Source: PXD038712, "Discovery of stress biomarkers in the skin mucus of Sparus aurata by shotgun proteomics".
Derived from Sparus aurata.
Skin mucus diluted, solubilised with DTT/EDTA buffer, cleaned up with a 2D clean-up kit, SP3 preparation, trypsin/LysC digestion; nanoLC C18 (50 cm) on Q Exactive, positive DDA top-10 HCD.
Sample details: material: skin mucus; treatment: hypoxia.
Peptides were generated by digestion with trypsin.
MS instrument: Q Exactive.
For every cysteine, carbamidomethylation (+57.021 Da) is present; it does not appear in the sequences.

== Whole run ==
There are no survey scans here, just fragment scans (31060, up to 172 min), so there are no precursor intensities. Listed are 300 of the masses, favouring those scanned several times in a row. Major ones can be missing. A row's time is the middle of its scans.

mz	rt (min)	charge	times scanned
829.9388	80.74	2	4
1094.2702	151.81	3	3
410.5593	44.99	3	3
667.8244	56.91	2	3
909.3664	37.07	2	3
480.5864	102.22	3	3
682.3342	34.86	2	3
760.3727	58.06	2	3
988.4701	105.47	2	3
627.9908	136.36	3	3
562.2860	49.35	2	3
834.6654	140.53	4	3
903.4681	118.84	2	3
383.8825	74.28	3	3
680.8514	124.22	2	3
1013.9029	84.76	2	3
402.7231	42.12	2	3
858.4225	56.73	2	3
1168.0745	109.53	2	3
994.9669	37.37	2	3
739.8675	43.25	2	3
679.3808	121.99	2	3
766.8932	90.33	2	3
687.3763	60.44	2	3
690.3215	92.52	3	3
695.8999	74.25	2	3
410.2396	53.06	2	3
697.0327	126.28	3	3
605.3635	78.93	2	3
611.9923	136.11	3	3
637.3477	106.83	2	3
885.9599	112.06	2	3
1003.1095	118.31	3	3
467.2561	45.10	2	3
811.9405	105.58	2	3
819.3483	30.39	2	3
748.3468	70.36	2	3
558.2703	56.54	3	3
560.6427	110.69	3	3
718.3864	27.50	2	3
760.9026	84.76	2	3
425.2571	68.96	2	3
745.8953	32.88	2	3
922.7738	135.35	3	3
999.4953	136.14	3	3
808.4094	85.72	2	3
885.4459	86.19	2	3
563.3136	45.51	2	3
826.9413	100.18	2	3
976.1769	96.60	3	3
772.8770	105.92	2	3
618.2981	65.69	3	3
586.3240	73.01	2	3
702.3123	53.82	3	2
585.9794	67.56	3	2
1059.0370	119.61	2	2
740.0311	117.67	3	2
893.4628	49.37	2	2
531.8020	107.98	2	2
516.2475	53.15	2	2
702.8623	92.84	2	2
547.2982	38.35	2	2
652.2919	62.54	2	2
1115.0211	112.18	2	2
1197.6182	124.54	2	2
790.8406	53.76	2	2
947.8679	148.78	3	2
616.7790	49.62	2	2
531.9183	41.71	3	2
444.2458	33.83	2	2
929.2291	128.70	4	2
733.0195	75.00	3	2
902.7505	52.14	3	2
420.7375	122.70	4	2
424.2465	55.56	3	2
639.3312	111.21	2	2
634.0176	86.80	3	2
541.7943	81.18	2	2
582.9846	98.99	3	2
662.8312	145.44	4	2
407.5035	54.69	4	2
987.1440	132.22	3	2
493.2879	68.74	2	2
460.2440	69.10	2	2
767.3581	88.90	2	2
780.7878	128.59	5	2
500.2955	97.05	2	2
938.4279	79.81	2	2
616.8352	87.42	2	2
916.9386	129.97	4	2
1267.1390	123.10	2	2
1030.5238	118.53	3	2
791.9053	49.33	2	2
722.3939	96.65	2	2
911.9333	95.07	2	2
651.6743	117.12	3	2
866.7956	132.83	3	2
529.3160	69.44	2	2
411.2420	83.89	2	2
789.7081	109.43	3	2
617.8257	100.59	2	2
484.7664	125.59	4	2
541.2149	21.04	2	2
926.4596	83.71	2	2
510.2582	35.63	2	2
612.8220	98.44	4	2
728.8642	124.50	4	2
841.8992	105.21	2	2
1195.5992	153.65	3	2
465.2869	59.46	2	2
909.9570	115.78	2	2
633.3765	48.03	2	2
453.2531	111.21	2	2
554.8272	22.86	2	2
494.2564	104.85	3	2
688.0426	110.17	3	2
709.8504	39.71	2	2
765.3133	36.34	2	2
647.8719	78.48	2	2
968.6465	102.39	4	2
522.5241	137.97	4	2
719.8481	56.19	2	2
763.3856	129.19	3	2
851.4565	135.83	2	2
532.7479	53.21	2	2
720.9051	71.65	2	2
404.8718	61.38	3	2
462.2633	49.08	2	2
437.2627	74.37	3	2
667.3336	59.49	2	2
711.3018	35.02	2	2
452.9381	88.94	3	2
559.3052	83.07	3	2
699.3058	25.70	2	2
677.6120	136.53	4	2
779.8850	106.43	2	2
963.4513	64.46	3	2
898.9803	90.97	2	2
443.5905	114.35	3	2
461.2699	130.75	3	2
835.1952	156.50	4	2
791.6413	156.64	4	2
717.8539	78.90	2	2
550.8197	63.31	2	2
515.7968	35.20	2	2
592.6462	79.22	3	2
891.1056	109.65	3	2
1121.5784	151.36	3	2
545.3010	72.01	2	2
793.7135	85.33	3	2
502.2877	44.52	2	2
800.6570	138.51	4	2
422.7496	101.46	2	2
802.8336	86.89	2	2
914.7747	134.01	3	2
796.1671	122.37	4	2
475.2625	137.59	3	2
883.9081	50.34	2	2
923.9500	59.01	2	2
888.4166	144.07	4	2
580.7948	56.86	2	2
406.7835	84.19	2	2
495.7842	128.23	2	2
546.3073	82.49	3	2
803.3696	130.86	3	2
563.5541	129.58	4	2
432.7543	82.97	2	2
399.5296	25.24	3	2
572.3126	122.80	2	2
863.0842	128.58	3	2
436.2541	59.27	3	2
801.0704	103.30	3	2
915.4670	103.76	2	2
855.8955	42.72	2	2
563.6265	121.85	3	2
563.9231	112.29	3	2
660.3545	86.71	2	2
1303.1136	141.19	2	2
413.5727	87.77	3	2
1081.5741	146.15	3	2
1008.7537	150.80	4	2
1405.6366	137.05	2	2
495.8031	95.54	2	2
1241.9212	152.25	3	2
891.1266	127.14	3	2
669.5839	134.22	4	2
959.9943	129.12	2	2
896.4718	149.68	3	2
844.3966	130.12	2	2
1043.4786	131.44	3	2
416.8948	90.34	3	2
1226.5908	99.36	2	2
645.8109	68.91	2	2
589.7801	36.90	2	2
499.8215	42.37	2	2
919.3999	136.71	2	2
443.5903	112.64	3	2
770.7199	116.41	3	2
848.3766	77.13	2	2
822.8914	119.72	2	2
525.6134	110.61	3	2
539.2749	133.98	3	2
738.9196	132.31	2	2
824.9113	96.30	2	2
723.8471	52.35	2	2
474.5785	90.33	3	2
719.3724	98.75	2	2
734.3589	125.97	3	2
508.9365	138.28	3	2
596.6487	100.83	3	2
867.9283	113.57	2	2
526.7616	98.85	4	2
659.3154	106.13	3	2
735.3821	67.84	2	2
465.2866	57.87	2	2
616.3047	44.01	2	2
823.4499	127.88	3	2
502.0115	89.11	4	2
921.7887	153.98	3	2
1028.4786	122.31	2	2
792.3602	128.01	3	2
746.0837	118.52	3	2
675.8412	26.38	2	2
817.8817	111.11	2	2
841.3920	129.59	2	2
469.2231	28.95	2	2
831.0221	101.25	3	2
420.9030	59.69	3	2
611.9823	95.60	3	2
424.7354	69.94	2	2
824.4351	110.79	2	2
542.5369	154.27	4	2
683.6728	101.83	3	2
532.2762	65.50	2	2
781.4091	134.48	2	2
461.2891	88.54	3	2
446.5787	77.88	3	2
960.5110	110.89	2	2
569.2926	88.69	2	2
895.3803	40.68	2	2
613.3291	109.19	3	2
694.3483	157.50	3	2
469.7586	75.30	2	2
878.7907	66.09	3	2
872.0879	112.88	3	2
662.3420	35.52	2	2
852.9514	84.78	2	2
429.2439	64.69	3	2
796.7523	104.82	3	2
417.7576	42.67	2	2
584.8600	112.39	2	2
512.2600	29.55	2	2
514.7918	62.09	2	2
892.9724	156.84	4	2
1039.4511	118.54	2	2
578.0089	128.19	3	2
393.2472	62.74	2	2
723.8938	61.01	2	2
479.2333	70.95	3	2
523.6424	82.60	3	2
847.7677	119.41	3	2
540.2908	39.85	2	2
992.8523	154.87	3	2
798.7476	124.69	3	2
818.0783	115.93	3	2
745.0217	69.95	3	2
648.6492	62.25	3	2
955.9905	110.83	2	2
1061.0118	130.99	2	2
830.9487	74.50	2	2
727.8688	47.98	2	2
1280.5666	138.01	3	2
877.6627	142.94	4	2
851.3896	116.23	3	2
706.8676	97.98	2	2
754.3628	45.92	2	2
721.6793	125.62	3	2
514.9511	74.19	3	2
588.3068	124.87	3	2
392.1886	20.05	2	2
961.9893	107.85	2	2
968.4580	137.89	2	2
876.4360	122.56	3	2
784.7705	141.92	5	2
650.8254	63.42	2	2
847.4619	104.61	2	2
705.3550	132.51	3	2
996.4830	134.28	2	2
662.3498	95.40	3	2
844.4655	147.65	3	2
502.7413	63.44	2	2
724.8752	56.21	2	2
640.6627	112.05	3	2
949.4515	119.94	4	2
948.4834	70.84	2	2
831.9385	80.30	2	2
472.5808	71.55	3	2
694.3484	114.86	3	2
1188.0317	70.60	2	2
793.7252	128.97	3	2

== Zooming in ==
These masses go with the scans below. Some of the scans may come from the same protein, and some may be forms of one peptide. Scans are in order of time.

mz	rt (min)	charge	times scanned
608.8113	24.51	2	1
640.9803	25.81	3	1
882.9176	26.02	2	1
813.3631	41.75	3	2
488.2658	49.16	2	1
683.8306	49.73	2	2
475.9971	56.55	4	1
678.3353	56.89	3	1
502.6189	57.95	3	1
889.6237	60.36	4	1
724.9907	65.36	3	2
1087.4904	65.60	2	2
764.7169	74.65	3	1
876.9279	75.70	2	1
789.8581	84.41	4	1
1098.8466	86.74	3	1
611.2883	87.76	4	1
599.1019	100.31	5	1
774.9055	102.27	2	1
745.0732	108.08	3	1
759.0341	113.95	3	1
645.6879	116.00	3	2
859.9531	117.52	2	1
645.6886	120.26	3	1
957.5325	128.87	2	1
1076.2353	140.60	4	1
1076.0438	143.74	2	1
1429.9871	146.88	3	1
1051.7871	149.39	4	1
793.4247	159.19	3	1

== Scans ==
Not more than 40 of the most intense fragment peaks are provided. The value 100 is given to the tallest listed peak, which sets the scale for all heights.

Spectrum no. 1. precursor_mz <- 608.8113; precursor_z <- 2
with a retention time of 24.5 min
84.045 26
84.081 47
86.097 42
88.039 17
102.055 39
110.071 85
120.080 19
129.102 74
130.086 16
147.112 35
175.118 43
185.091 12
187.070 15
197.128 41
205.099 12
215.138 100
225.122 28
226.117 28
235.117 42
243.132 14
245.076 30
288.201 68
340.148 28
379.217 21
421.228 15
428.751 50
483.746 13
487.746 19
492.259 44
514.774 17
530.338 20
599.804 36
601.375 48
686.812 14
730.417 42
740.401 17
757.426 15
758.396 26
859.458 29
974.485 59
Peak labels:
m/z 147.112: y1+
m/z 530.338: y4+
m/z 601.375: y5+
m/z 730.417: y6+
m/z 859.458: y7+
m/z 974.485: y8+
m/z 487.746: y8++
m/z 243.132: b2+
m/z 129.102: y1-H2O+
m/z 130.086: y1-NH3+
m/z 421.228: y7-H2O++
m/z 225.122: b2-H2O+
m/z 340.148: b3-H2O+
m/z 102.055: a1+
m/z 215.138: a2+
m/z 599.804: precursor-H2O++
m/z 245.076: int. DE
m/z 84.045: Imm-E-H2O
m/z 84.081: Imm-K-NH3
m/z 86.097: Imm-L/I
m/z 88.039: Imm-D
ID: ELDEEANLRK (confident)
Protein: Rho-associated protein kinase (ROCK1, A0A671XTD3)

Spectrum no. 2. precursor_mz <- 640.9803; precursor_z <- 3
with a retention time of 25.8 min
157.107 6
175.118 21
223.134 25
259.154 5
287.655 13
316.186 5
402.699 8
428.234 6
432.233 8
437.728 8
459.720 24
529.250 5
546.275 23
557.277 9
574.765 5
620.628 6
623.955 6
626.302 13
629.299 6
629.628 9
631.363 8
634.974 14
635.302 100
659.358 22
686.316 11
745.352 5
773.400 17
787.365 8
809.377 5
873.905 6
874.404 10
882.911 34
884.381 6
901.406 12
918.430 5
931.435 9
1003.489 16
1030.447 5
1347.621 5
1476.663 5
Peak labels:
m/z 175.118: y1+
m/z 223.134: y3++
m/z 287.655: y4++
m/z 402.699: y6++
m/z 918.430: y7+
m/z 459.720: y7++
m/z 574.765: y9++
m/z 745.352: y12++
m/z 809.377: y13++
m/z 882.911: y14++
m/z 432.233: b3+
m/z 546.275: b4+
m/z 659.358: b5+
m/z 773.400: b6+
m/z 437.728: b7++
m/z 1003.489: b8+
m/z 1347.621: b11+
m/z 1476.663: b12+
m/z 873.905: b14++
m/z 157.107: y1-H2O+
m/z 428.234: y3-NH3+
m/z 557.277: y4-NH3+
m/z 686.316: y5-NH3+
m/z 787.365: y6-NH3+
m/z 901.406: y7-NH3+
m/z 1030.447: y8-NH3+
m/z 874.404: y14-NH3++
m/z 529.250: b4-NH3+
m/z 631.363: a5+
m/z 634.974: precursor-H2O+++
m/z 635.302: precursor-NH3+++
ID: RFQNINTENTEENRR (confident)
Protein: Fructose-bisphosphate aldolase (ALDOA, A0A671VEZ0)

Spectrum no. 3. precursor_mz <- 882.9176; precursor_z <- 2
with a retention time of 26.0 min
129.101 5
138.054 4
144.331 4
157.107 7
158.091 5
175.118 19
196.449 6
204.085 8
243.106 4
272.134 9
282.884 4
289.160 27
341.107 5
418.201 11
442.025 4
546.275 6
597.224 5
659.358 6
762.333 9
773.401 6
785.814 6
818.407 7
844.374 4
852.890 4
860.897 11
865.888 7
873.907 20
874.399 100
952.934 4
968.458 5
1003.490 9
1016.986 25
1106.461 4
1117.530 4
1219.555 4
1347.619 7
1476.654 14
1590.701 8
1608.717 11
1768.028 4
Relative to scan 2, this peptide measures about 156.10 Da lighter. Recurring here: scan 2's b4+, b5+, b6+, b8+, b11+, b12+ and y1+. Shifted by that mass: that scan's y7+ to 762.333 (y6+ here).
Peak labels:
m/z 175.118: y1+
m/z 289.160: y2+
m/z 418.201: y3+
m/z 762.333: y6+
m/z 1106.461: y9+
m/z 1219.555: y10+
m/z 1608.717: y13+
m/z 546.275: b4+
m/z 659.358: b5+
m/z 773.401: b6+
m/z 1003.490: b8+
m/z 1117.530: b9+
m/z 1347.619: b11+
m/z 1476.654: b12+
m/z 1590.701: b13+
m/z 157.107: y1-H2O+
m/z 158.091: y1-NH3+
m/z 272.134: y2-NH3+
m/z 873.907: precursor-H2O++
m/z 874.399: precursor-NH3++
m/z 243.106: int. QN
ID: RFQNINTENTEENR (confident)
Protein: Fructose-bisphosphate aldolase (ALDOA, A0A671VEZ0)

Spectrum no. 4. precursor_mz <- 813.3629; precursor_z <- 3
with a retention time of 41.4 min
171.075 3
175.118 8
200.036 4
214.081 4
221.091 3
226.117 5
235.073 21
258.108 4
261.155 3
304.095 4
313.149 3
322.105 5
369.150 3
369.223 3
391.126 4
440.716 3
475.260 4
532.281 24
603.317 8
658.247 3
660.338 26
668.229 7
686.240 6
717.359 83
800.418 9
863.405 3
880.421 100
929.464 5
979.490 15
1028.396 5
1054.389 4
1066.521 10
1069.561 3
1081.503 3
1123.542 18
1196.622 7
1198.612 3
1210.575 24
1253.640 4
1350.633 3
Peak labels: no ion series assigned
ID: no confident match

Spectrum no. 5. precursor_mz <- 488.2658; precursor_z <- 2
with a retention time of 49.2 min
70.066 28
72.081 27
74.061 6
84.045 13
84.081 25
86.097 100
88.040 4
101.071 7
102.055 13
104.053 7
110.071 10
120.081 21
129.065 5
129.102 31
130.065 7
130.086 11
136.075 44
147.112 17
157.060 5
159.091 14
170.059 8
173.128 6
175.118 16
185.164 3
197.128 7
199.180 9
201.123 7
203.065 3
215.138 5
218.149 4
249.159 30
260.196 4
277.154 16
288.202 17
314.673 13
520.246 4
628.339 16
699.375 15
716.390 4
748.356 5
Peak labels:
m/z 175.118: y1+
m/z 288.202: y2+
m/z 628.339: y5+
m/z 314.673: y5++
m/z 699.375: y6+
m/z 277.154: b2+
m/z 249.159: a2+
m/z 70.066: Imm-P
m/z 84.045: Imm-Q-NH3
m/z 86.097: Imm-L/I
m/z 88.040: Imm-D
m/z 101.071: Imm-Q
m/z 136.075: Imm-Y
ID: YLAPQDLR (confident)
Protein: Ankyrin 3 (ANK3, A0A671XW42)

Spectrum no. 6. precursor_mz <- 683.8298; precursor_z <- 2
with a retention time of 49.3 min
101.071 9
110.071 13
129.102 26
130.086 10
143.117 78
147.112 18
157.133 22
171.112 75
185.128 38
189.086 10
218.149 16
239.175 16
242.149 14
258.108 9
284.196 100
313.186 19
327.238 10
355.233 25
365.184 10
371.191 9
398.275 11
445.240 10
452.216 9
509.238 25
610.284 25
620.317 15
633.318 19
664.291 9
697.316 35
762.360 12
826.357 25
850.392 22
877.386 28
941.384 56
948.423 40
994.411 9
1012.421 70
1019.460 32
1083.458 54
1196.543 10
Peak labels:
m/z 147.112: y1+
m/z 218.149: y2+
m/z 365.184: y3+
m/z 452.216: y4+
m/z 509.238: y5+
m/z 610.284: y6+
m/z 697.316: y7+
m/z 826.357: y8+
m/z 941.384: y9+
m/z 1012.421: y10+
m/z 1083.458: y11+
m/z 1196.543: y12+
m/z 171.112: b2+
m/z 284.196: b3+
m/z 355.233: b4+
m/z 129.102: y1-H2O+
m/z 130.086: y1-NH3+
m/z 445.240: y5-CH4SO+
m/z 633.318: y7-CH4SO+
m/z 762.360: y8-CH4SO+
m/z 877.386: y9-CH4SO+
m/z 948.423: y10-CH4SO+
m/z 994.411: y10-H2O+
m/z 1019.460: y11-CH4SO+
m/z 143.117: a2+
m/z 327.238: a4+
m/z 157.133: int. LA-CO
m/z 185.128: int. LA
m/z 189.086: int. ST
m/z 258.108: int. AAD
m/z 371.191: int. LAAD
ID: GILAADESTGSM(+15.99)AK (confident)
Protein: Fructose-bisphosphate aldolase (ALDOA, A0A671VEZ0)

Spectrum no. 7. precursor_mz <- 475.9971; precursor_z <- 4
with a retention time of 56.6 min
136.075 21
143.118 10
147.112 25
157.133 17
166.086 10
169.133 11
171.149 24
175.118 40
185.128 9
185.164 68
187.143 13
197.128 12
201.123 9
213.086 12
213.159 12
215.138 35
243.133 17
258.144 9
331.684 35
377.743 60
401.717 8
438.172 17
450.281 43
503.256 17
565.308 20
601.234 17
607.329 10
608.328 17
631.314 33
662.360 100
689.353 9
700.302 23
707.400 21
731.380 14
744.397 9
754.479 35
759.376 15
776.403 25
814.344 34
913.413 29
Peak labels:
m/z 175.118: y1+
m/z 450.281: y3+
m/z 565.308: y4+
m/z 662.360: y5+
m/z 331.684: y5++
m/z 776.403: y6+
m/z 213.159: b2+
m/z 759.376: y6-NH3+
m/z 185.164: a2+
m/z 213.086: int. PD
m/z 438.172: int. DNAH
m/z 136.075: Imm-Y
ID: LVDNAHYVNVNPDFKR (probable)
Protein: RNA helicase (DHX58, A0A671XPU7)

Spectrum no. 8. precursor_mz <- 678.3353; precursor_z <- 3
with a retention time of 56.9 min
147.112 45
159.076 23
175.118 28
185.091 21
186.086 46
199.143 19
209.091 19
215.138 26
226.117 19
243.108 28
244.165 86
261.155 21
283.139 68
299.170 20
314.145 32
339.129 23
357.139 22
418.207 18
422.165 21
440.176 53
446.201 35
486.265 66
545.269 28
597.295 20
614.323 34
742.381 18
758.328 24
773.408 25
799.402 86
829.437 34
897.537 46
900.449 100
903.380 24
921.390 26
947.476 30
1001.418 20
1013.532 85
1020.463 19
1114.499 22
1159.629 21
Peak labels:
m/z 147.112: y1+
m/z 244.165: y2+
m/z 486.265: y5+
m/z 614.323: y6+
m/z 742.381: y7+
m/z 799.402: y8+
m/z 900.449: y9+
m/z 1013.532: y10+
m/z 758.328: b8+
m/z 921.390: b9+
m/z 1020.463: b10+
m/z 597.295: y6-NH3+
m/z 357.139: b4-H2O+
m/z 903.380: b9-H2O+
m/z 159.076: int. GT
m/z 186.086: int. GQ
m/z 215.138: int. LT
m/z 226.117: int. QP
m/z 243.108: int. QGG
m/z 283.139: int. PGQ
m/z 314.145: int. GQQ
m/z 446.201: int. PGQY
m/z 545.269: int. PGQYV
ID: ESGTTPGQYVLTGQQGGQPK (confident)
Protein: SHC-transforming protein 1 (SHC1, A0A671WEU5)

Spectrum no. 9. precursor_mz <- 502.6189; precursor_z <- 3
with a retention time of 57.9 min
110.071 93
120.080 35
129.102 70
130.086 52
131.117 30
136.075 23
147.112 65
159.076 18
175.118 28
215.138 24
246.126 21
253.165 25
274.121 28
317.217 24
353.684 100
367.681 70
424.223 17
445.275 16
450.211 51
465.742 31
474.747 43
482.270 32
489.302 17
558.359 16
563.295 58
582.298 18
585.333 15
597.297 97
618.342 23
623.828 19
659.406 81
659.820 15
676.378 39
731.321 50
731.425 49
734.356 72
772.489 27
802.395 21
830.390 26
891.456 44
Peak labels:
m/z 147.112: y1+
m/z 317.217: y3+
m/z 445.275: y4+
m/z 558.359: y5+
m/z 659.406: y6+
m/z 772.489: y7+
m/z 482.270: b4+
m/z 597.297: b5+
m/z 734.356: b6+
m/z 367.681: b6++
m/z 424.223: b7++
m/z 474.747: b8++
m/z 623.828: b11++
m/z 129.102: y1-H2O+
m/z 130.086: y1-NH3+
m/z 253.165: b2-NH3+
m/z 175.118: b3-H2O++
m/z 465.742: b8-H2O++
m/z 215.138: int. IT
m/z 110.071: Imm-H
ID: IRPDDHITIQGLK (confident)
Protein: Aconitate hydratase, mitochondrial (ACO2, A0A671U1I2)

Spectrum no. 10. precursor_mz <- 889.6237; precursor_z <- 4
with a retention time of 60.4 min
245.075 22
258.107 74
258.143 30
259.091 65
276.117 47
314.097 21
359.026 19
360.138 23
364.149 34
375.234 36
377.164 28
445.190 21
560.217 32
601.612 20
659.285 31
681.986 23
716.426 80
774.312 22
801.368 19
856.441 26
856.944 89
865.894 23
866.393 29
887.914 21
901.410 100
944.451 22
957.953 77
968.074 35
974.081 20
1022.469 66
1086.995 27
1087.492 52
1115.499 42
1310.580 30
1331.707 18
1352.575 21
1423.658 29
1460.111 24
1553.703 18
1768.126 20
Peak labels:
m/z 276.117: y2+
m/z 377.164: y3+
m/z 364.149: b3+
m/z 801.368: b13++
m/z 865.894: b14++
m/z 901.410: b15++
m/z 957.953: b16++
m/z 1022.469: b17++
m/z 681.986: b17+++
m/z 1086.995: b18++
m/z 1115.499: b19++
m/z 1460.111: b26++
m/z 258.107: y2-H2O+
m/z 259.091: y2-NH3+
m/z 360.138: y3-NH3+
m/z 245.075: int. ED
m/z 258.143: int. EK
m/z 866.393: b14++ M+1
m/z 1087.492: b18++ M+1
ID: AYEKPPERKEEEDEALEEGGDGEDESMETQE (probable)
Protein: Interleukin enhancer binding factor 2 (ILF2, A0A671WIW4)

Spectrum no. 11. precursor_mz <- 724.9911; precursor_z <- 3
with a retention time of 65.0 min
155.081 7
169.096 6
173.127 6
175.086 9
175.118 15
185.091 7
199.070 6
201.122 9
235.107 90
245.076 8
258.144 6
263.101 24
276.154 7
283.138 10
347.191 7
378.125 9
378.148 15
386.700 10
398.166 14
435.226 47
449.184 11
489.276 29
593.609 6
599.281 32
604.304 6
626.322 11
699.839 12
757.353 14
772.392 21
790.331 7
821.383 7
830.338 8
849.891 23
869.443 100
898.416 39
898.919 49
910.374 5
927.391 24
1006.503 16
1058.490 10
Peak labels:
m/z 175.118: y1+
m/z 489.276: y5+
m/z 604.304: y6+
m/z 772.392: y8+
m/z 386.700: y8++
m/z 869.443: y9+
m/z 435.226: y9++
m/z 1006.503: y10+
m/z 699.839: y13++
m/z 757.353: y14++
m/z 821.383: y15++
m/z 849.891: y16++
m/z 898.416: y17++
m/z 599.281: y17+++
m/z 263.101: b2+
m/z 378.125: b3+
m/z 235.107: a2+
m/z 155.081: int. PG
m/z 169.096: int. PA
m/z 173.127: int. SL-CO
m/z 201.122: int. SL
m/z 258.144: int. GSL
m/z 283.138: int. PGQ
m/z 398.166: int. DPGQ
m/z 898.919: y17++ M+1
ID: DFDPGQDTYQHPPADGGSLR (confident)
Protein: Aconitate hydratase, mitochondrial (ACO2, A0A671U1I2)

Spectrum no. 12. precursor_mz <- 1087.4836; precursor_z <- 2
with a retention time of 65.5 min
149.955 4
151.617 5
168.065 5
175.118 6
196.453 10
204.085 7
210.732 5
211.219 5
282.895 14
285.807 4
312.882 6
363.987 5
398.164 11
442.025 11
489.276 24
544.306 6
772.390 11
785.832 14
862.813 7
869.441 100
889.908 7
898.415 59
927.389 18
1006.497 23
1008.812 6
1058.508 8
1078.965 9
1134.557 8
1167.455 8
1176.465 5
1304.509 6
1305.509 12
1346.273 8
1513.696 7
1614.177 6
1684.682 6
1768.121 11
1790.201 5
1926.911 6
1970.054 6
Peak labels:
m/z 175.118: y1+
m/z 489.276: y5+
m/z 772.390: y8+
m/z 869.441: y9+
m/z 1006.497: y10+
m/z 1134.557: y11+
m/z 1513.696: y14+
m/z 898.415: y17++
m/z 1167.455: b10+
m/z 1304.509: b11+
m/z 1684.682: b15+
m/z 889.908: y17-NH3++
m/z 398.164: int. DPGQ
m/z 1305.509: b11+ M+1
ID: DFDPGQDTYQHPPADGGSLR as its M+1 isotope (probable)
Protein: Aconitate hydratase, mitochondrial (ACO2, A0A671U1I2)

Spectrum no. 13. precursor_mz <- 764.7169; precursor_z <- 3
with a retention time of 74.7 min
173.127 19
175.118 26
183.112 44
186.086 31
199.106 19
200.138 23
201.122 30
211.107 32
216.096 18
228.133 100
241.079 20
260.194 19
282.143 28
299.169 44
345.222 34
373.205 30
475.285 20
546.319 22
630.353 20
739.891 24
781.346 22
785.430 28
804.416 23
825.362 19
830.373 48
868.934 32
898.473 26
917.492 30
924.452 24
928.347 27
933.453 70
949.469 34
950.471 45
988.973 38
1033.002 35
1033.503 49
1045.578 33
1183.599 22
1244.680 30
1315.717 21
Peak labels:
m/z 260.194: y2+
m/z 475.285: y4+
m/z 546.319: y5+
m/z 917.492: y8+
m/z 1045.578: y9+
m/z 1244.680: y11+
m/z 1315.717: y12+
m/z 739.891: y13++
m/z 804.416: y14++
m/z 868.934: y15++
m/z 933.453: y16++
m/z 1033.002: y18++
m/z 228.133: b2+
m/z 299.169: b3+
m/z 924.452: y16-H2O++
m/z 988.973: y17-NH3++
m/z 211.107: b2-NH3+
m/z 282.143: b3-NH3+
m/z 200.138: a2+
m/z 186.086: int. NA
m/z 216.096: int. NT
m/z 1033.503: y18++ M+1
ID: LNAQEEEYAAQKEEIANTIK (confident)
Protein: Rho-associated protein kinase (ROCK1, A0A671XTD3)

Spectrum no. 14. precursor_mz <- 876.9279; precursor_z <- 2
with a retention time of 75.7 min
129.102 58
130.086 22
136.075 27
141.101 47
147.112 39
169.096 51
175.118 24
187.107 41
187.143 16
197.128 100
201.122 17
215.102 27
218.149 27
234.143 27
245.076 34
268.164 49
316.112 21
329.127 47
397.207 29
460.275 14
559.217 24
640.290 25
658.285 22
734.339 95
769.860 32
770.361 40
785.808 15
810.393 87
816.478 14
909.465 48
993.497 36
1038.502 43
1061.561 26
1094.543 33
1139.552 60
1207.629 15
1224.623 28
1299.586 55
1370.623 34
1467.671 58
Peak labels:
m/z 147.112: y1+
m/z 234.143: y2+
m/z 397.207: y3+
m/z 640.290: y5+
m/z 810.393: y7+
m/z 909.465: y8+
m/z 1038.502: y9+
m/z 1139.552: y10+
m/z 1299.586: y11+
m/z 1370.623: y12+
m/z 1467.671: y13+
m/z 734.339: y13++
m/z 769.860: y14++
m/z 129.102: y1-H2O+
m/z 130.086: y1-NH3+
m/z 197.128: b2-H2O+
m/z 268.164: b3-H2O+
m/z 187.143: a2+
m/z 141.101: int. AP-CO
m/z 169.096: int. AP
m/z 329.127: int. PAC
m/z 559.217: int. PACTE
m/z 658.285: int. PACTEV
m/z 136.075: Imm-Y
m/z 770.361: y14++ M+1
ID: LTAPACTEVGLQDYSK (confident)
Protein: Enoyl-[acyl-carrier-protein] reductase, mitochondrial (MECR, A0A671WS76)
Probable co-eluting peptide: DVDEAYMNKVELEAK/2 at m/z 877.42, with b2+ 215.102, y2+ 218.149, y4+ 460.275, y7+ 816.478, y9+ 1061.561, y10+ 1224.623

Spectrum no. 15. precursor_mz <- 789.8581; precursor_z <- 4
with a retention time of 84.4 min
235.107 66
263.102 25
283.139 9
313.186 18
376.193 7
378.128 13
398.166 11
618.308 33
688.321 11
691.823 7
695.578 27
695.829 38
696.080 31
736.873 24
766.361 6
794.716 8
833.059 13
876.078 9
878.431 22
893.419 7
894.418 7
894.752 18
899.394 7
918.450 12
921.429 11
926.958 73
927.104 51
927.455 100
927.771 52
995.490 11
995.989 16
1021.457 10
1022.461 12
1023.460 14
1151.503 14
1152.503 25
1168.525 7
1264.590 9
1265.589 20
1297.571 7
Against scan 11, this peptide measures about 983.45 Da heavier. The peaks in common include scan 11's b2+ and b3+. Moved by the same mass, divided by the ion's charge: that scan's y8++ to 878.431 (y17++ here), y9++ to 926.958 (y18++ here), y17+++ to 927.104 (y26+++ here).
Peak labels:
m/z 376.193: y3+
m/z 736.873: y14++
m/z 878.431: y17++
m/z 926.958: y18++
m/z 618.308: y18+++
m/z 995.490: y19++
m/z 794.716: y22+++
m/z 833.059: y23+++
m/z 894.752: y25+++
m/z 927.104: y26+++
m/z 695.578: y26++++
m/z 263.102: b2+
m/z 378.128: b3+
m/z 918.450: y18-NH3++
m/z 235.107: a2+
m/z 283.139: int. PGQ
m/z 398.166: int. DPGQ
m/z 695.829: y26++++ M+1
m/z 696.080: y26++++ M+2
m/z 927.455: y18++ M+1
m/z 995.989: y19++ M+1
ID: DFDPGQDTYQHPPADGGSLRVDVSPESNR (probable)
Protein: Aconitate hydratase, mitochondrial (ACO2, A0A671U1I2)

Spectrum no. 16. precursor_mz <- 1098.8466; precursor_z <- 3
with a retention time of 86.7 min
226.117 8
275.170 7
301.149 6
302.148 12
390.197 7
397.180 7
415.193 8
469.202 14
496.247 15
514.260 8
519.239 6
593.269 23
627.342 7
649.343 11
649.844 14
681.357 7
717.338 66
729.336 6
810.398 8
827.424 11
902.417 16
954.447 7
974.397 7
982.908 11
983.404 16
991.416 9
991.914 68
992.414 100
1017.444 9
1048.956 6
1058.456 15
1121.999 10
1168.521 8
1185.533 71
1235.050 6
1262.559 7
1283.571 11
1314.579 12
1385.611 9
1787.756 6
Peak labels:
m/z 275.170: y3+
m/z 390.197: y4+
m/z 519.239: y5+
m/z 717.338: y7+
m/z 902.417: y9+
m/z 1017.444: y10+
m/z 1185.533: y12+
m/z 593.269: y12++
m/z 1314.579: y13+
m/z 1385.611: y14+
m/z 1787.756: y18+
m/z 1121.999: y23++
m/z 415.193: b4+
m/z 514.260: b5+
m/z 627.342: b6+
m/z 827.424: b8+
m/z 397.180: b4-H2O+
m/z 496.247: b5-H2O+
m/z 681.357: b7-NH3+
m/z 810.398: b8-NH3+
m/z 226.117: int. PQ
m/z 301.149: int. VNS
m/z 469.202: int. PADGQ
ID: NVNSVIAEPQPGTSLASDEAEPADGQPTEDAGK (probable)
Protein: Zgc:153675 (zgc:153675, A0A671XZS8)

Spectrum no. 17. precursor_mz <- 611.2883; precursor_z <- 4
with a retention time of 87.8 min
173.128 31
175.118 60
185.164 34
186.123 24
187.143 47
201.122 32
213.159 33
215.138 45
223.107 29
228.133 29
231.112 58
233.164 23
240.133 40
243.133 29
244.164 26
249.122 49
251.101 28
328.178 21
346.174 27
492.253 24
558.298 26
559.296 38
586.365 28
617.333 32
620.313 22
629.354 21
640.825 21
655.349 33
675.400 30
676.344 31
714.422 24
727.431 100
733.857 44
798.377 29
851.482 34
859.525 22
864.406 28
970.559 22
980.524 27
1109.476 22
Peak labels:
m/z 175.118: y1+
m/z 586.365: y5+
m/z 714.422: y6+
m/z 851.482: y7+
m/z 980.524: y8+
m/z 559.296: y9++
m/z 640.825: y10++
m/z 676.344: y11++
m/z 733.857: y12++
m/z 798.377: y13++
m/z 240.133: b2-H2O+
ID: EKLESEMEDAYHEHQANLLR (confident)
Protein: Splicing factor proline/glutamine-rich (sfpq, A0A671YVS8)

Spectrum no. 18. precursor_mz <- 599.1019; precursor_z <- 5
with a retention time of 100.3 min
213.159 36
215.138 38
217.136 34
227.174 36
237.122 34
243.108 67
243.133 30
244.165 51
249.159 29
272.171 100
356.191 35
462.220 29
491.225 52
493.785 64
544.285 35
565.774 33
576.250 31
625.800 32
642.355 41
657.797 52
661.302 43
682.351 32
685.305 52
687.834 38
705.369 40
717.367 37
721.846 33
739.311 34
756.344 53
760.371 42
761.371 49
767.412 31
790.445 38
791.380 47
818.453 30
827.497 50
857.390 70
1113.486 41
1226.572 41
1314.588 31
Peak labels:
m/z 244.165: y2+
m/z 491.225: y4+
m/z 685.305: y6+
m/z 756.344: y7+
m/z 857.390: y8+
m/z 1314.588: y12+
m/z 657.797: y12++
m/z 721.846: y13++
m/z 661.302: b6+
m/z 760.371: b7+
m/z 462.220: b8++
m/z 739.311: y7-NH3+
m/z 625.800: y12-CH4SO++
ID: ALSDHHVYLEGTLLKPNM(+15.99)VTAGHSCPK (probable)
Protein: Fructose-bisphosphate aldolase (ALDOA, A0A671VEZ0)

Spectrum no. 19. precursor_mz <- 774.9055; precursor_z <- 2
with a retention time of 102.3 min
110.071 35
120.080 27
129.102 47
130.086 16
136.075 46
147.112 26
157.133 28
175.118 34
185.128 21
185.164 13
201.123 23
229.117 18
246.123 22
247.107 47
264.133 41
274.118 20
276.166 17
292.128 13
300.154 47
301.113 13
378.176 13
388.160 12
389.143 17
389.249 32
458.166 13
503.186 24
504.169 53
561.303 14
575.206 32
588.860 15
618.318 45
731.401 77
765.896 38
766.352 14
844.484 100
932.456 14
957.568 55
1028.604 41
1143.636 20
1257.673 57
Peak labels:
m/z 175.118: y1+
m/z 389.249: y3+
m/z 618.318: y5+
m/z 731.401: y6+
m/z 844.484: y7+
m/z 957.568: y8+
m/z 1028.604: y9+
m/z 1143.636: y10+
m/z 1257.673: y11+
m/z 292.128: b2+
m/z 274.118: b2-H2O+
m/z 388.160: b3-H2O+
m/z 389.143: b3-NH3+
m/z 503.186: b4-H2O+
m/z 504.169: b4-NH3+
m/z 575.206: b5-NH3+
m/z 264.133: a2+
m/z 378.176: a3+
m/z 765.896: precursor-H2O++
m/z 157.133: int. AL-CO
m/z 185.128: int. AL
m/z 300.154: int. DAL
m/z 301.113: int. NDA
m/z 136.075: Imm-Y
ID: QYNDALLINDTLR (confident)
Protein: RNA helicase (DHX58, A0A671XPU7)

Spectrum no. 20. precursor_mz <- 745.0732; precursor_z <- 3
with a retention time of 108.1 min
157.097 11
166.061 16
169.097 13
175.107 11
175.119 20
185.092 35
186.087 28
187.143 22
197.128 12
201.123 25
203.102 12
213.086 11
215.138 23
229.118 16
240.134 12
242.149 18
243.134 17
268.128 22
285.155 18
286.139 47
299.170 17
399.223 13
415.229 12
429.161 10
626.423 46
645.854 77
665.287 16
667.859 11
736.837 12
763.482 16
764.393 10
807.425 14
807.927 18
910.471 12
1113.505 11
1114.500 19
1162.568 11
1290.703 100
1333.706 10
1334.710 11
Peak labels:
m/z 626.423: y6+
m/z 763.482: y7+
m/z 1290.703: y12+
m/z 645.854: y12++
m/z 203.102: b2+
m/z 185.092: b2-H2O+
m/z 286.139: b3-H2O+
m/z 399.223: b4-H2O+
m/z 175.107: a2+
m/z 157.097: int. GV
m/z 186.087: int. QG
m/z 187.143: int. TI-CO
m/z 197.128: int. VP
m/z 201.123: int. EV-CO
m/z 215.138: int. TI
m/z 229.118: int. EV
m/z 242.149: int. LQ
m/z 243.134: int. IE
m/z 285.155: int. QGV
m/z 299.170: int. LQG
m/z 429.161: int. PSDE
m/z 665.287: int. PSDEVH
ID: TTTIELQGVPSDEVHPLLGVK (possible)
Protein: Retinoblastoma-binding protein 5 (RBBP5, A0A671XZT9), if the peptide is right

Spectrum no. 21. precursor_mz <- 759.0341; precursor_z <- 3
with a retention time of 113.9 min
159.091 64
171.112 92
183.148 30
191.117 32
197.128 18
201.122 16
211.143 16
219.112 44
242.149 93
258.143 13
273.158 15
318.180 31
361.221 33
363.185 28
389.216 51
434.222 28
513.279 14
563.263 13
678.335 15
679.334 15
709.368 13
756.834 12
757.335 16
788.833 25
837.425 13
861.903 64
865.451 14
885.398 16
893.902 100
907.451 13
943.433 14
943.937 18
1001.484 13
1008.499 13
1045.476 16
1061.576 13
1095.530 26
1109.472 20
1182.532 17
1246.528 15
Peak labels:
m/z 363.185: y3+
m/z 434.222: y4+
m/z 563.263: y5+
m/z 1109.472: y10+
m/z 1246.528: y11+
m/z 788.833: y14++
m/z 893.902: y16++
m/z 943.433: y17++
m/z 171.112: b2+
m/z 242.149: b3+
m/z 389.216: b4+
m/z 258.143: y2-H2O+
m/z 1045.476: y10-CH4SO+
m/z 1182.532: y11-CH4SO+
m/z 756.834: y14-CH4SO++
m/z 861.903: y16-CH4SO++
m/z 361.221: a4+
m/z 183.148: int. PI-CO
m/z 191.117: int. AF-CO
m/z 197.128: int. VP
m/z 201.122: int. IS
m/z 211.143: int. PI
m/z 219.112: int. AF
m/z 318.180: int. VAF
m/z 678.335: int. PISGWH
m/z 159.091: Imm-W
m/z 679.334: int. PISGWH M+1
m/z 757.335: y14-CH4SO++ M+1
m/z 943.937: y17++ M+1
ID: AVAFVPISGWHGDNM(+15.99)LEASEK as its M+1 isotope (probable)
Protein: Elongation factor 1-alpha (LOC115578801, A0A671YTW0)

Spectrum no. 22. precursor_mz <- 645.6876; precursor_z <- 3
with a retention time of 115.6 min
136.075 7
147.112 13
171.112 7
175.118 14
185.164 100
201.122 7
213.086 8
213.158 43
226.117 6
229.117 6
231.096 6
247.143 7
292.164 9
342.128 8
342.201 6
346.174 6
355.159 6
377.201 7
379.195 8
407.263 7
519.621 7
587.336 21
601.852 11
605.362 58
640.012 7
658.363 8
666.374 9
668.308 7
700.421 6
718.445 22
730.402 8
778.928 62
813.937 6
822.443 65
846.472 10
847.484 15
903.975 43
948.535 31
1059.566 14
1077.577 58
Peak labels:
m/z 175.118: y1+
m/z 601.852: y11++
m/z 666.374: y12++
m/z 730.402: y13++
m/z 778.928: y14++
m/z 519.621: y14+++
m/z 822.443: y15++
m/z 903.975: y16++
m/z 292.164: b2+
m/z 379.195: b3+
m/z 813.937: y15-NH3++
m/z 640.012: precursor-NH3+++
m/z 355.159: int. PQE
m/z 136.075: Imm-Y
ID: KYSPQEIAMATVTALRR (probable)
Protein: Fructose-bisphosphate aldolase (ALDOA, A0A671VEZ0)

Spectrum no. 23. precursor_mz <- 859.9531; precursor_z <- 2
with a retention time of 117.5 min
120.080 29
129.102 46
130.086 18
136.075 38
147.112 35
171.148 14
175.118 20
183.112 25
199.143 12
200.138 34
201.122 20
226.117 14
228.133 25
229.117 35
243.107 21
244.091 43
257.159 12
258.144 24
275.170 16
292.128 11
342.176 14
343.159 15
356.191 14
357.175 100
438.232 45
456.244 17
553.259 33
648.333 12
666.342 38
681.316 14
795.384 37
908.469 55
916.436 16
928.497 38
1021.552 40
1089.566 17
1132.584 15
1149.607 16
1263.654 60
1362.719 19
Peak labels:
m/z 147.112: y1+
m/z 275.170: y2+
m/z 438.232: y3+
m/z 553.259: y4+
m/z 666.342: y5+
m/z 795.384: y6+
m/z 908.469: y7+
m/z 1021.552: y8+
m/z 1149.607: y9+
m/z 1263.654: y10+
m/z 1362.719: y11+
m/z 229.117: b2+
m/z 357.175: b3+
m/z 456.244: b4+
m/z 129.102: y1-H2O+
m/z 130.086: y1-NH3+
m/z 257.159: y2-H2O+
m/z 258.144: y2-NH3+
m/z 648.333: y5-H2O+
m/z 1132.584: y9-NH3+
m/z 681.316: b6-NH3+
m/z 201.122: a2+
m/z 200.138: int. QV-CO
m/z 228.133: int. QV
m/z 243.107: int. NQ
m/z 244.091: int. DQ
m/z 292.128: int. YQ
m/z 342.176: int. QVN
m/z 343.159: int. DQV
m/z 356.191: int. NQL
m/z 136.075: Imm-Y
ID: IDQVNQLLELDYQK (confident)
Protein: COP9 signalosome complex subunit 2 (COPS2, A0A671TUL0)

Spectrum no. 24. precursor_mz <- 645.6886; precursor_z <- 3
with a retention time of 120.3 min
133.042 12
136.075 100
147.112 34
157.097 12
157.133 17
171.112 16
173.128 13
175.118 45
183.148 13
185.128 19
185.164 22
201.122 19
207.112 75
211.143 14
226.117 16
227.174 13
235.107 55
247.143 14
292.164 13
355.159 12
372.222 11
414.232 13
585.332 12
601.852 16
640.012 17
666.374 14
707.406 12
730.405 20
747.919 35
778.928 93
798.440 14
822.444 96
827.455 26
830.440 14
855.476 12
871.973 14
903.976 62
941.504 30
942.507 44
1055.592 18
The same precursor as scan 22, but 5 min later. The peaks in common include that scan's b2+, y1+, y11++, y12++, y13++, y14++, y15++ and y16++.
Peak labels:
m/z 175.118: y1+
m/z 601.852: y11++
m/z 666.374: y12++
m/z 730.405: y13++
m/z 778.928: y14++
m/z 822.444: y15++
m/z 903.976: y16++
m/z 292.164: b2+
m/z 640.012: precursor-NH3+++
m/z 157.133: int. IA-CO
m/z 173.128: int. TV-CO
m/z 185.128: int. IA
m/z 201.122: int. TV
m/z 226.117: int. PQ
m/z 355.159: int. PQE
m/z 136.075: Imm-Y
ID: KYSPQEIAMATVTALRR (probable)
Protein: Fructose-bisphosphate aldolase (ALDOA, A0A671VEZ0)

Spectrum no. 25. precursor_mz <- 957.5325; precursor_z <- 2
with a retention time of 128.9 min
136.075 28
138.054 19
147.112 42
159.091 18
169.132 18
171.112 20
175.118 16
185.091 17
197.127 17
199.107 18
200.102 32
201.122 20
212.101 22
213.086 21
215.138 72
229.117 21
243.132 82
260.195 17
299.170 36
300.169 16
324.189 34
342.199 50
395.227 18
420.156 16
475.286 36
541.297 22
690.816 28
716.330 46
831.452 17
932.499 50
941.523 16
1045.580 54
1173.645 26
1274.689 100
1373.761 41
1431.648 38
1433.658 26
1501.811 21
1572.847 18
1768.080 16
Peak labels:
m/z 147.112: y1+
m/z 260.195: y2+
m/z 475.286: y4+
m/z 831.452: y7+
m/z 932.499: y8+
m/z 1045.580: y9+
m/z 1173.645: y10+
m/z 1274.689: y11+
m/z 1373.761: y12+
m/z 1501.811: y13+
m/z 1572.847: y14+
m/z 243.132: b2+
m/z 342.199: b3+
m/z 541.297: b5+
m/z 324.189: b3-H2O+
m/z 395.227: b4-H2O+
m/z 215.138: a2+
m/z 171.112: int. VA
m/z 200.102: int. AQ
m/z 201.122: int. VT
m/z 299.170: int. VAQ
ID: ELVAQVTQLTEQVNTLK (confident)
Protein: Microtubule-associated protein RP/EB family member 1 (MAPRE2, A0A671UPX8)

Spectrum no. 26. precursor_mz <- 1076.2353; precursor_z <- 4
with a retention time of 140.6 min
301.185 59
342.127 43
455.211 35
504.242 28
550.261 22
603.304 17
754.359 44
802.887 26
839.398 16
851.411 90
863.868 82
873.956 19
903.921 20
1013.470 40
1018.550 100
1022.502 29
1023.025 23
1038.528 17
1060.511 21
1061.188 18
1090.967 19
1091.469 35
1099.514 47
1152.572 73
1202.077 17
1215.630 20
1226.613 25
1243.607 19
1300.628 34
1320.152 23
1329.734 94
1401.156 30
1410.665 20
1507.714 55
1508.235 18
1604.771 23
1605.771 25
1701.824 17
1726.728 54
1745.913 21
Peak labels:
m/z 301.185: y3+
m/z 839.398: y7+
m/z 1099.514: y9+
m/z 550.261: y9++
m/z 1410.665: y12+
m/z 1507.714: y13+
m/z 754.359: y13++
m/z 1604.771: y14+
m/z 802.887: y14++
m/z 1701.824: y15+
m/z 851.411: y15++
m/z 504.242: int. PPPPD
m/z 1605.771: y14+ M+1
ID: LVTPHDRMAPFDGSAWEEEDDEAPPPPDVPYYNNFPGK as its M+2 isotope (possible)
Protein: SHC-transforming protein 1 (SHC1, A0A671WEU5), if the peptide is right

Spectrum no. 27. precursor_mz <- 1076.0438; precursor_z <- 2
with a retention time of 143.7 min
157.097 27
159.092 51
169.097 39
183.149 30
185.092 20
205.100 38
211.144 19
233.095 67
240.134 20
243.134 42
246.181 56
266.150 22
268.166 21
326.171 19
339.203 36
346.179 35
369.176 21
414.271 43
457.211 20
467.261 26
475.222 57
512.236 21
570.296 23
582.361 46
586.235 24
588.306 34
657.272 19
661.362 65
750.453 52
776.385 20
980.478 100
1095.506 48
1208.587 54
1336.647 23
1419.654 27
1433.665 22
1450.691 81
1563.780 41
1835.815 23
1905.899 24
Peak labels:
m/z 246.181: y2+
m/z 661.362: y6+
m/z 776.385: y7+
m/z 980.478: y9+
m/z 1095.506: y10+
m/z 1208.587: y11+
m/z 1336.647: y12+
m/z 1450.691: y13+
m/z 1563.780: y14+
m/z 233.095: b2+
m/z 346.179: b3+
m/z 475.222: b4+
m/z 588.306: b5+
m/z 1905.899: b17+
m/z 1433.665: y13-NH3+
m/z 457.211: b4-H2O+
m/z 570.296: b5-H2O+
m/z 205.100: a2+
m/z 243.134: int. LE
ID: TMLELLNQLDGFDSRGDVK (confident)
Protein: 26S proteasome regulatory subunit 4 (PSMC1, A0A671VII5)

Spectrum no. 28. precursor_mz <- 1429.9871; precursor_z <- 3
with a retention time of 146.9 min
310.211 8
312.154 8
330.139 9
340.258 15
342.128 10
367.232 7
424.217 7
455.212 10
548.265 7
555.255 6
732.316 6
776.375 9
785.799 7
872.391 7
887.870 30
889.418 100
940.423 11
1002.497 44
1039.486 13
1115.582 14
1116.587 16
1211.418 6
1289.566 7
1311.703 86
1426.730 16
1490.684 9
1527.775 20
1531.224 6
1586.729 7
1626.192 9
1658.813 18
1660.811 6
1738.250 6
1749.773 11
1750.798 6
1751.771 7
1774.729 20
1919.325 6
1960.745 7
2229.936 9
Peak labels:
m/z 889.418: y8+
m/z 1002.497: y9+
m/z 1115.582: y10+
m/z 1311.703: y12+
m/z 1426.730: y13+
m/z 1527.775: y14+
m/z 1658.813: y15+
m/z 330.139: b3+
m/z 872.391: y8-NH3+
m/z 1211.418: b11-NH3+
m/z 310.211: int. PVI
m/z 312.154: int. DPV
m/z 342.128: int. PDE
m/z 732.316: int. PDEFKD
m/z 1116.587: y10+ M+1
ID: NSQSEMDYSDAPDEFKDPLMDTLMTDPVILPSGNIMDR (possible)
Protein: Ubiquitin conjugation factor E4 B (UBE4B, A0A671V0X1), if the peptide is right

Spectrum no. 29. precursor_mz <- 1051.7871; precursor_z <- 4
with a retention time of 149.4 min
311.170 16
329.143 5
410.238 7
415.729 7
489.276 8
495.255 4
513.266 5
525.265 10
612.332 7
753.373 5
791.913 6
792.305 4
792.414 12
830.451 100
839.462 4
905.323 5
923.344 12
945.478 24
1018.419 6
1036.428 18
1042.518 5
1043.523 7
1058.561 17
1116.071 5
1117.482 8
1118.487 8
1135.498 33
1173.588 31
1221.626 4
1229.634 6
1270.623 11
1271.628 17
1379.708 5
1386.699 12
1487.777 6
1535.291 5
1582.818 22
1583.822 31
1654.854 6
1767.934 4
Peak labels:
m/z 410.238: y7++
m/z 1173.588: y21++
m/z 1583.822: b14+
m/z 792.414: b14++
ID: LYRFSNLSTSTALEKFALNMTHGHGYSSDRPFLISSR (possible)
Protein: Sulfotransferase (CHST7, A0A671VZS9), if the peptide is right

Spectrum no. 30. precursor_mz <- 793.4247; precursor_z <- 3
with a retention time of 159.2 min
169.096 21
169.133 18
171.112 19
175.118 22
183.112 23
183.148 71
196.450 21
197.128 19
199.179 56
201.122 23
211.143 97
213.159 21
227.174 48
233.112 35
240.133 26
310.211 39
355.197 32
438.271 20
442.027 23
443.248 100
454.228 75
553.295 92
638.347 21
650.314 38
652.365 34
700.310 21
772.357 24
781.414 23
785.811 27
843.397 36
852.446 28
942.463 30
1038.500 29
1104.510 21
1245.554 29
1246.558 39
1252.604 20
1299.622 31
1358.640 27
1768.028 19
Peak labels:
m/z 233.112: y2+
m/z 443.248: y4+
m/z 454.228: b5+
m/z 553.295: b6+
m/z 652.365: b7+
m/z 781.414: b8+
m/z 852.446: b9+
m/z 1252.604: b13+
m/z 240.133: int. PAA
m/z 310.211: int. VPL
m/z 438.271: int. PAAVV
ID: VDPAAVVEAAAEEVLVTATVPLVD (probable)
Protein: Ribosome binding protein 1b (LOC115581698, A0A671V3Q8)

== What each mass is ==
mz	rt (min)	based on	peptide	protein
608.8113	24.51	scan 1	ELDEEANLRK	ROCK1
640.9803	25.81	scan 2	RFQNINTENTEENRR	ALDOA
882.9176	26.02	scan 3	RFQNINTENTEENR	ALDOA
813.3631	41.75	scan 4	unknown	-
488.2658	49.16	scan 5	YLAPQDLR	ANK3
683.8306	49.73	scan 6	GILAADESTGSM(+15.99)AK	ALDOA
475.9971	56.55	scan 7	LVDNAHYVNVNPDFKR	DHX58
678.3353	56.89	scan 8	ESGTTPGQYVLTGQQGGQPK	SHC1
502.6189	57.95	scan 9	IRPDDHITIQGLK	ACO2
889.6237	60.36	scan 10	AYEKPPERKEEEDEALEEGGDGEDESMETQE	ILF2
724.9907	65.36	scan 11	DFDPGQDTYQHPPADGGSLR	ACO2
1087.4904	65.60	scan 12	DFDPGQDTYQHPPADGGSLR as its M+1 isotope	ACO2
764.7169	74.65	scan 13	LNAQEEEYAAQKEEIANTIK	ROCK1
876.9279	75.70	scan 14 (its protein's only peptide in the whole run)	LTAPACTEVGLQDYSK	MECR (rests on one peptide)
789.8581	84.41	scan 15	DFDPGQDTYQHPPADGGSLRVDVSPESNR	ACO2
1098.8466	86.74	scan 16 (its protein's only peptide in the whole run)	NVNSVIAEPQPGTSLASDEAEPADGQPTEDAGK	Zgc:153675 (A0A671XZS8) (rests on one peptide)
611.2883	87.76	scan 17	EKLESEMEDAYHEHQANLLR	sfpq
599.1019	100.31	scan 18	ALSDHHVYLEGTLLKPNM(+15.99)VTAGHSCPK	ALDOA
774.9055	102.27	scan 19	QYNDALLINDTLR	DHX58
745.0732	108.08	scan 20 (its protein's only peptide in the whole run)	TTTIELQGVPSDEVHPLLGVK (uncertain)	RBBP5, if the peptide is right (rests on one peptide)
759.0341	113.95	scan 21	AVAFVPISGWHGDNM(+15.99)LEASEK as its M+1 isotope	Elongation factor 1-alpha (A0A671YTW0)
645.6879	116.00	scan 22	KYSPQEIAMATVTALRR	ALDOA
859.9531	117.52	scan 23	IDQVNQLLELDYQK	COPS2
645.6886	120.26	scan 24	KYSPQEIAMATVTALRR	ALDOA
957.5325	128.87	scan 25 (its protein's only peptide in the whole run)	ELVAQVTQLTEQVNTLK	MAPRE2 (rests on one peptide)
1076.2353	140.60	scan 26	LVTPHDRMAPFDGSAWEEEDDEAPPPPDVPYYNNFPGK as its M+2 isotope (uncertain)	SHC1, if the peptide is right
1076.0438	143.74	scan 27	TMLELLNQLDGFDSRGDVK	PSMC1
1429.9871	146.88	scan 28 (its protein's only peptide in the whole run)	NSQSEMDYSDAPDEFKDPLMDTLMTDPVILPSGNIMDR (uncertain)	UBE4B, if the peptide is right (rests on one peptide)
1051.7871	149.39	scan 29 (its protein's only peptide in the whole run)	LYRFSNLSTSTALEKFALNMTHGHGYSSDRPFLISSR (uncertain)	CHST7, if the peptide is right (rests on one peptide)
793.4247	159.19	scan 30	VDPAAVVEAAAEEVLVTATVPLVD	Ribosome binding protein 1b (A0A671V3Q8)

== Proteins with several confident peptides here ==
- Scans 1 and 13: 2 peptides of Rho-associated protein kinase (ROCK1, A0A671XTD3). These scans cover residues 471-480 and 974-993 of its 1381 residues.
- Scans 2, 3, 6, 18, 22 and 24: 5 peptides of Fructose-bisphosphate aldolase (ALDOA, A0A671VEZ0). These scans cover residues 29-57 and 216-259 of its 364 residues.
- Scans 7 and 19: 2 peptides of RNA helicase (DHX58, A0A671XPU7). These scans cover residues 319-331 and 601-616 of its 709 residues.
- Scans 9, 11, 12 and 15: 3 peptides of Aconitate hydratase, mitochondrial (ACO2, A0A671U1I2). These scans cover residues 538-566 and 720-732 of its 782 residues.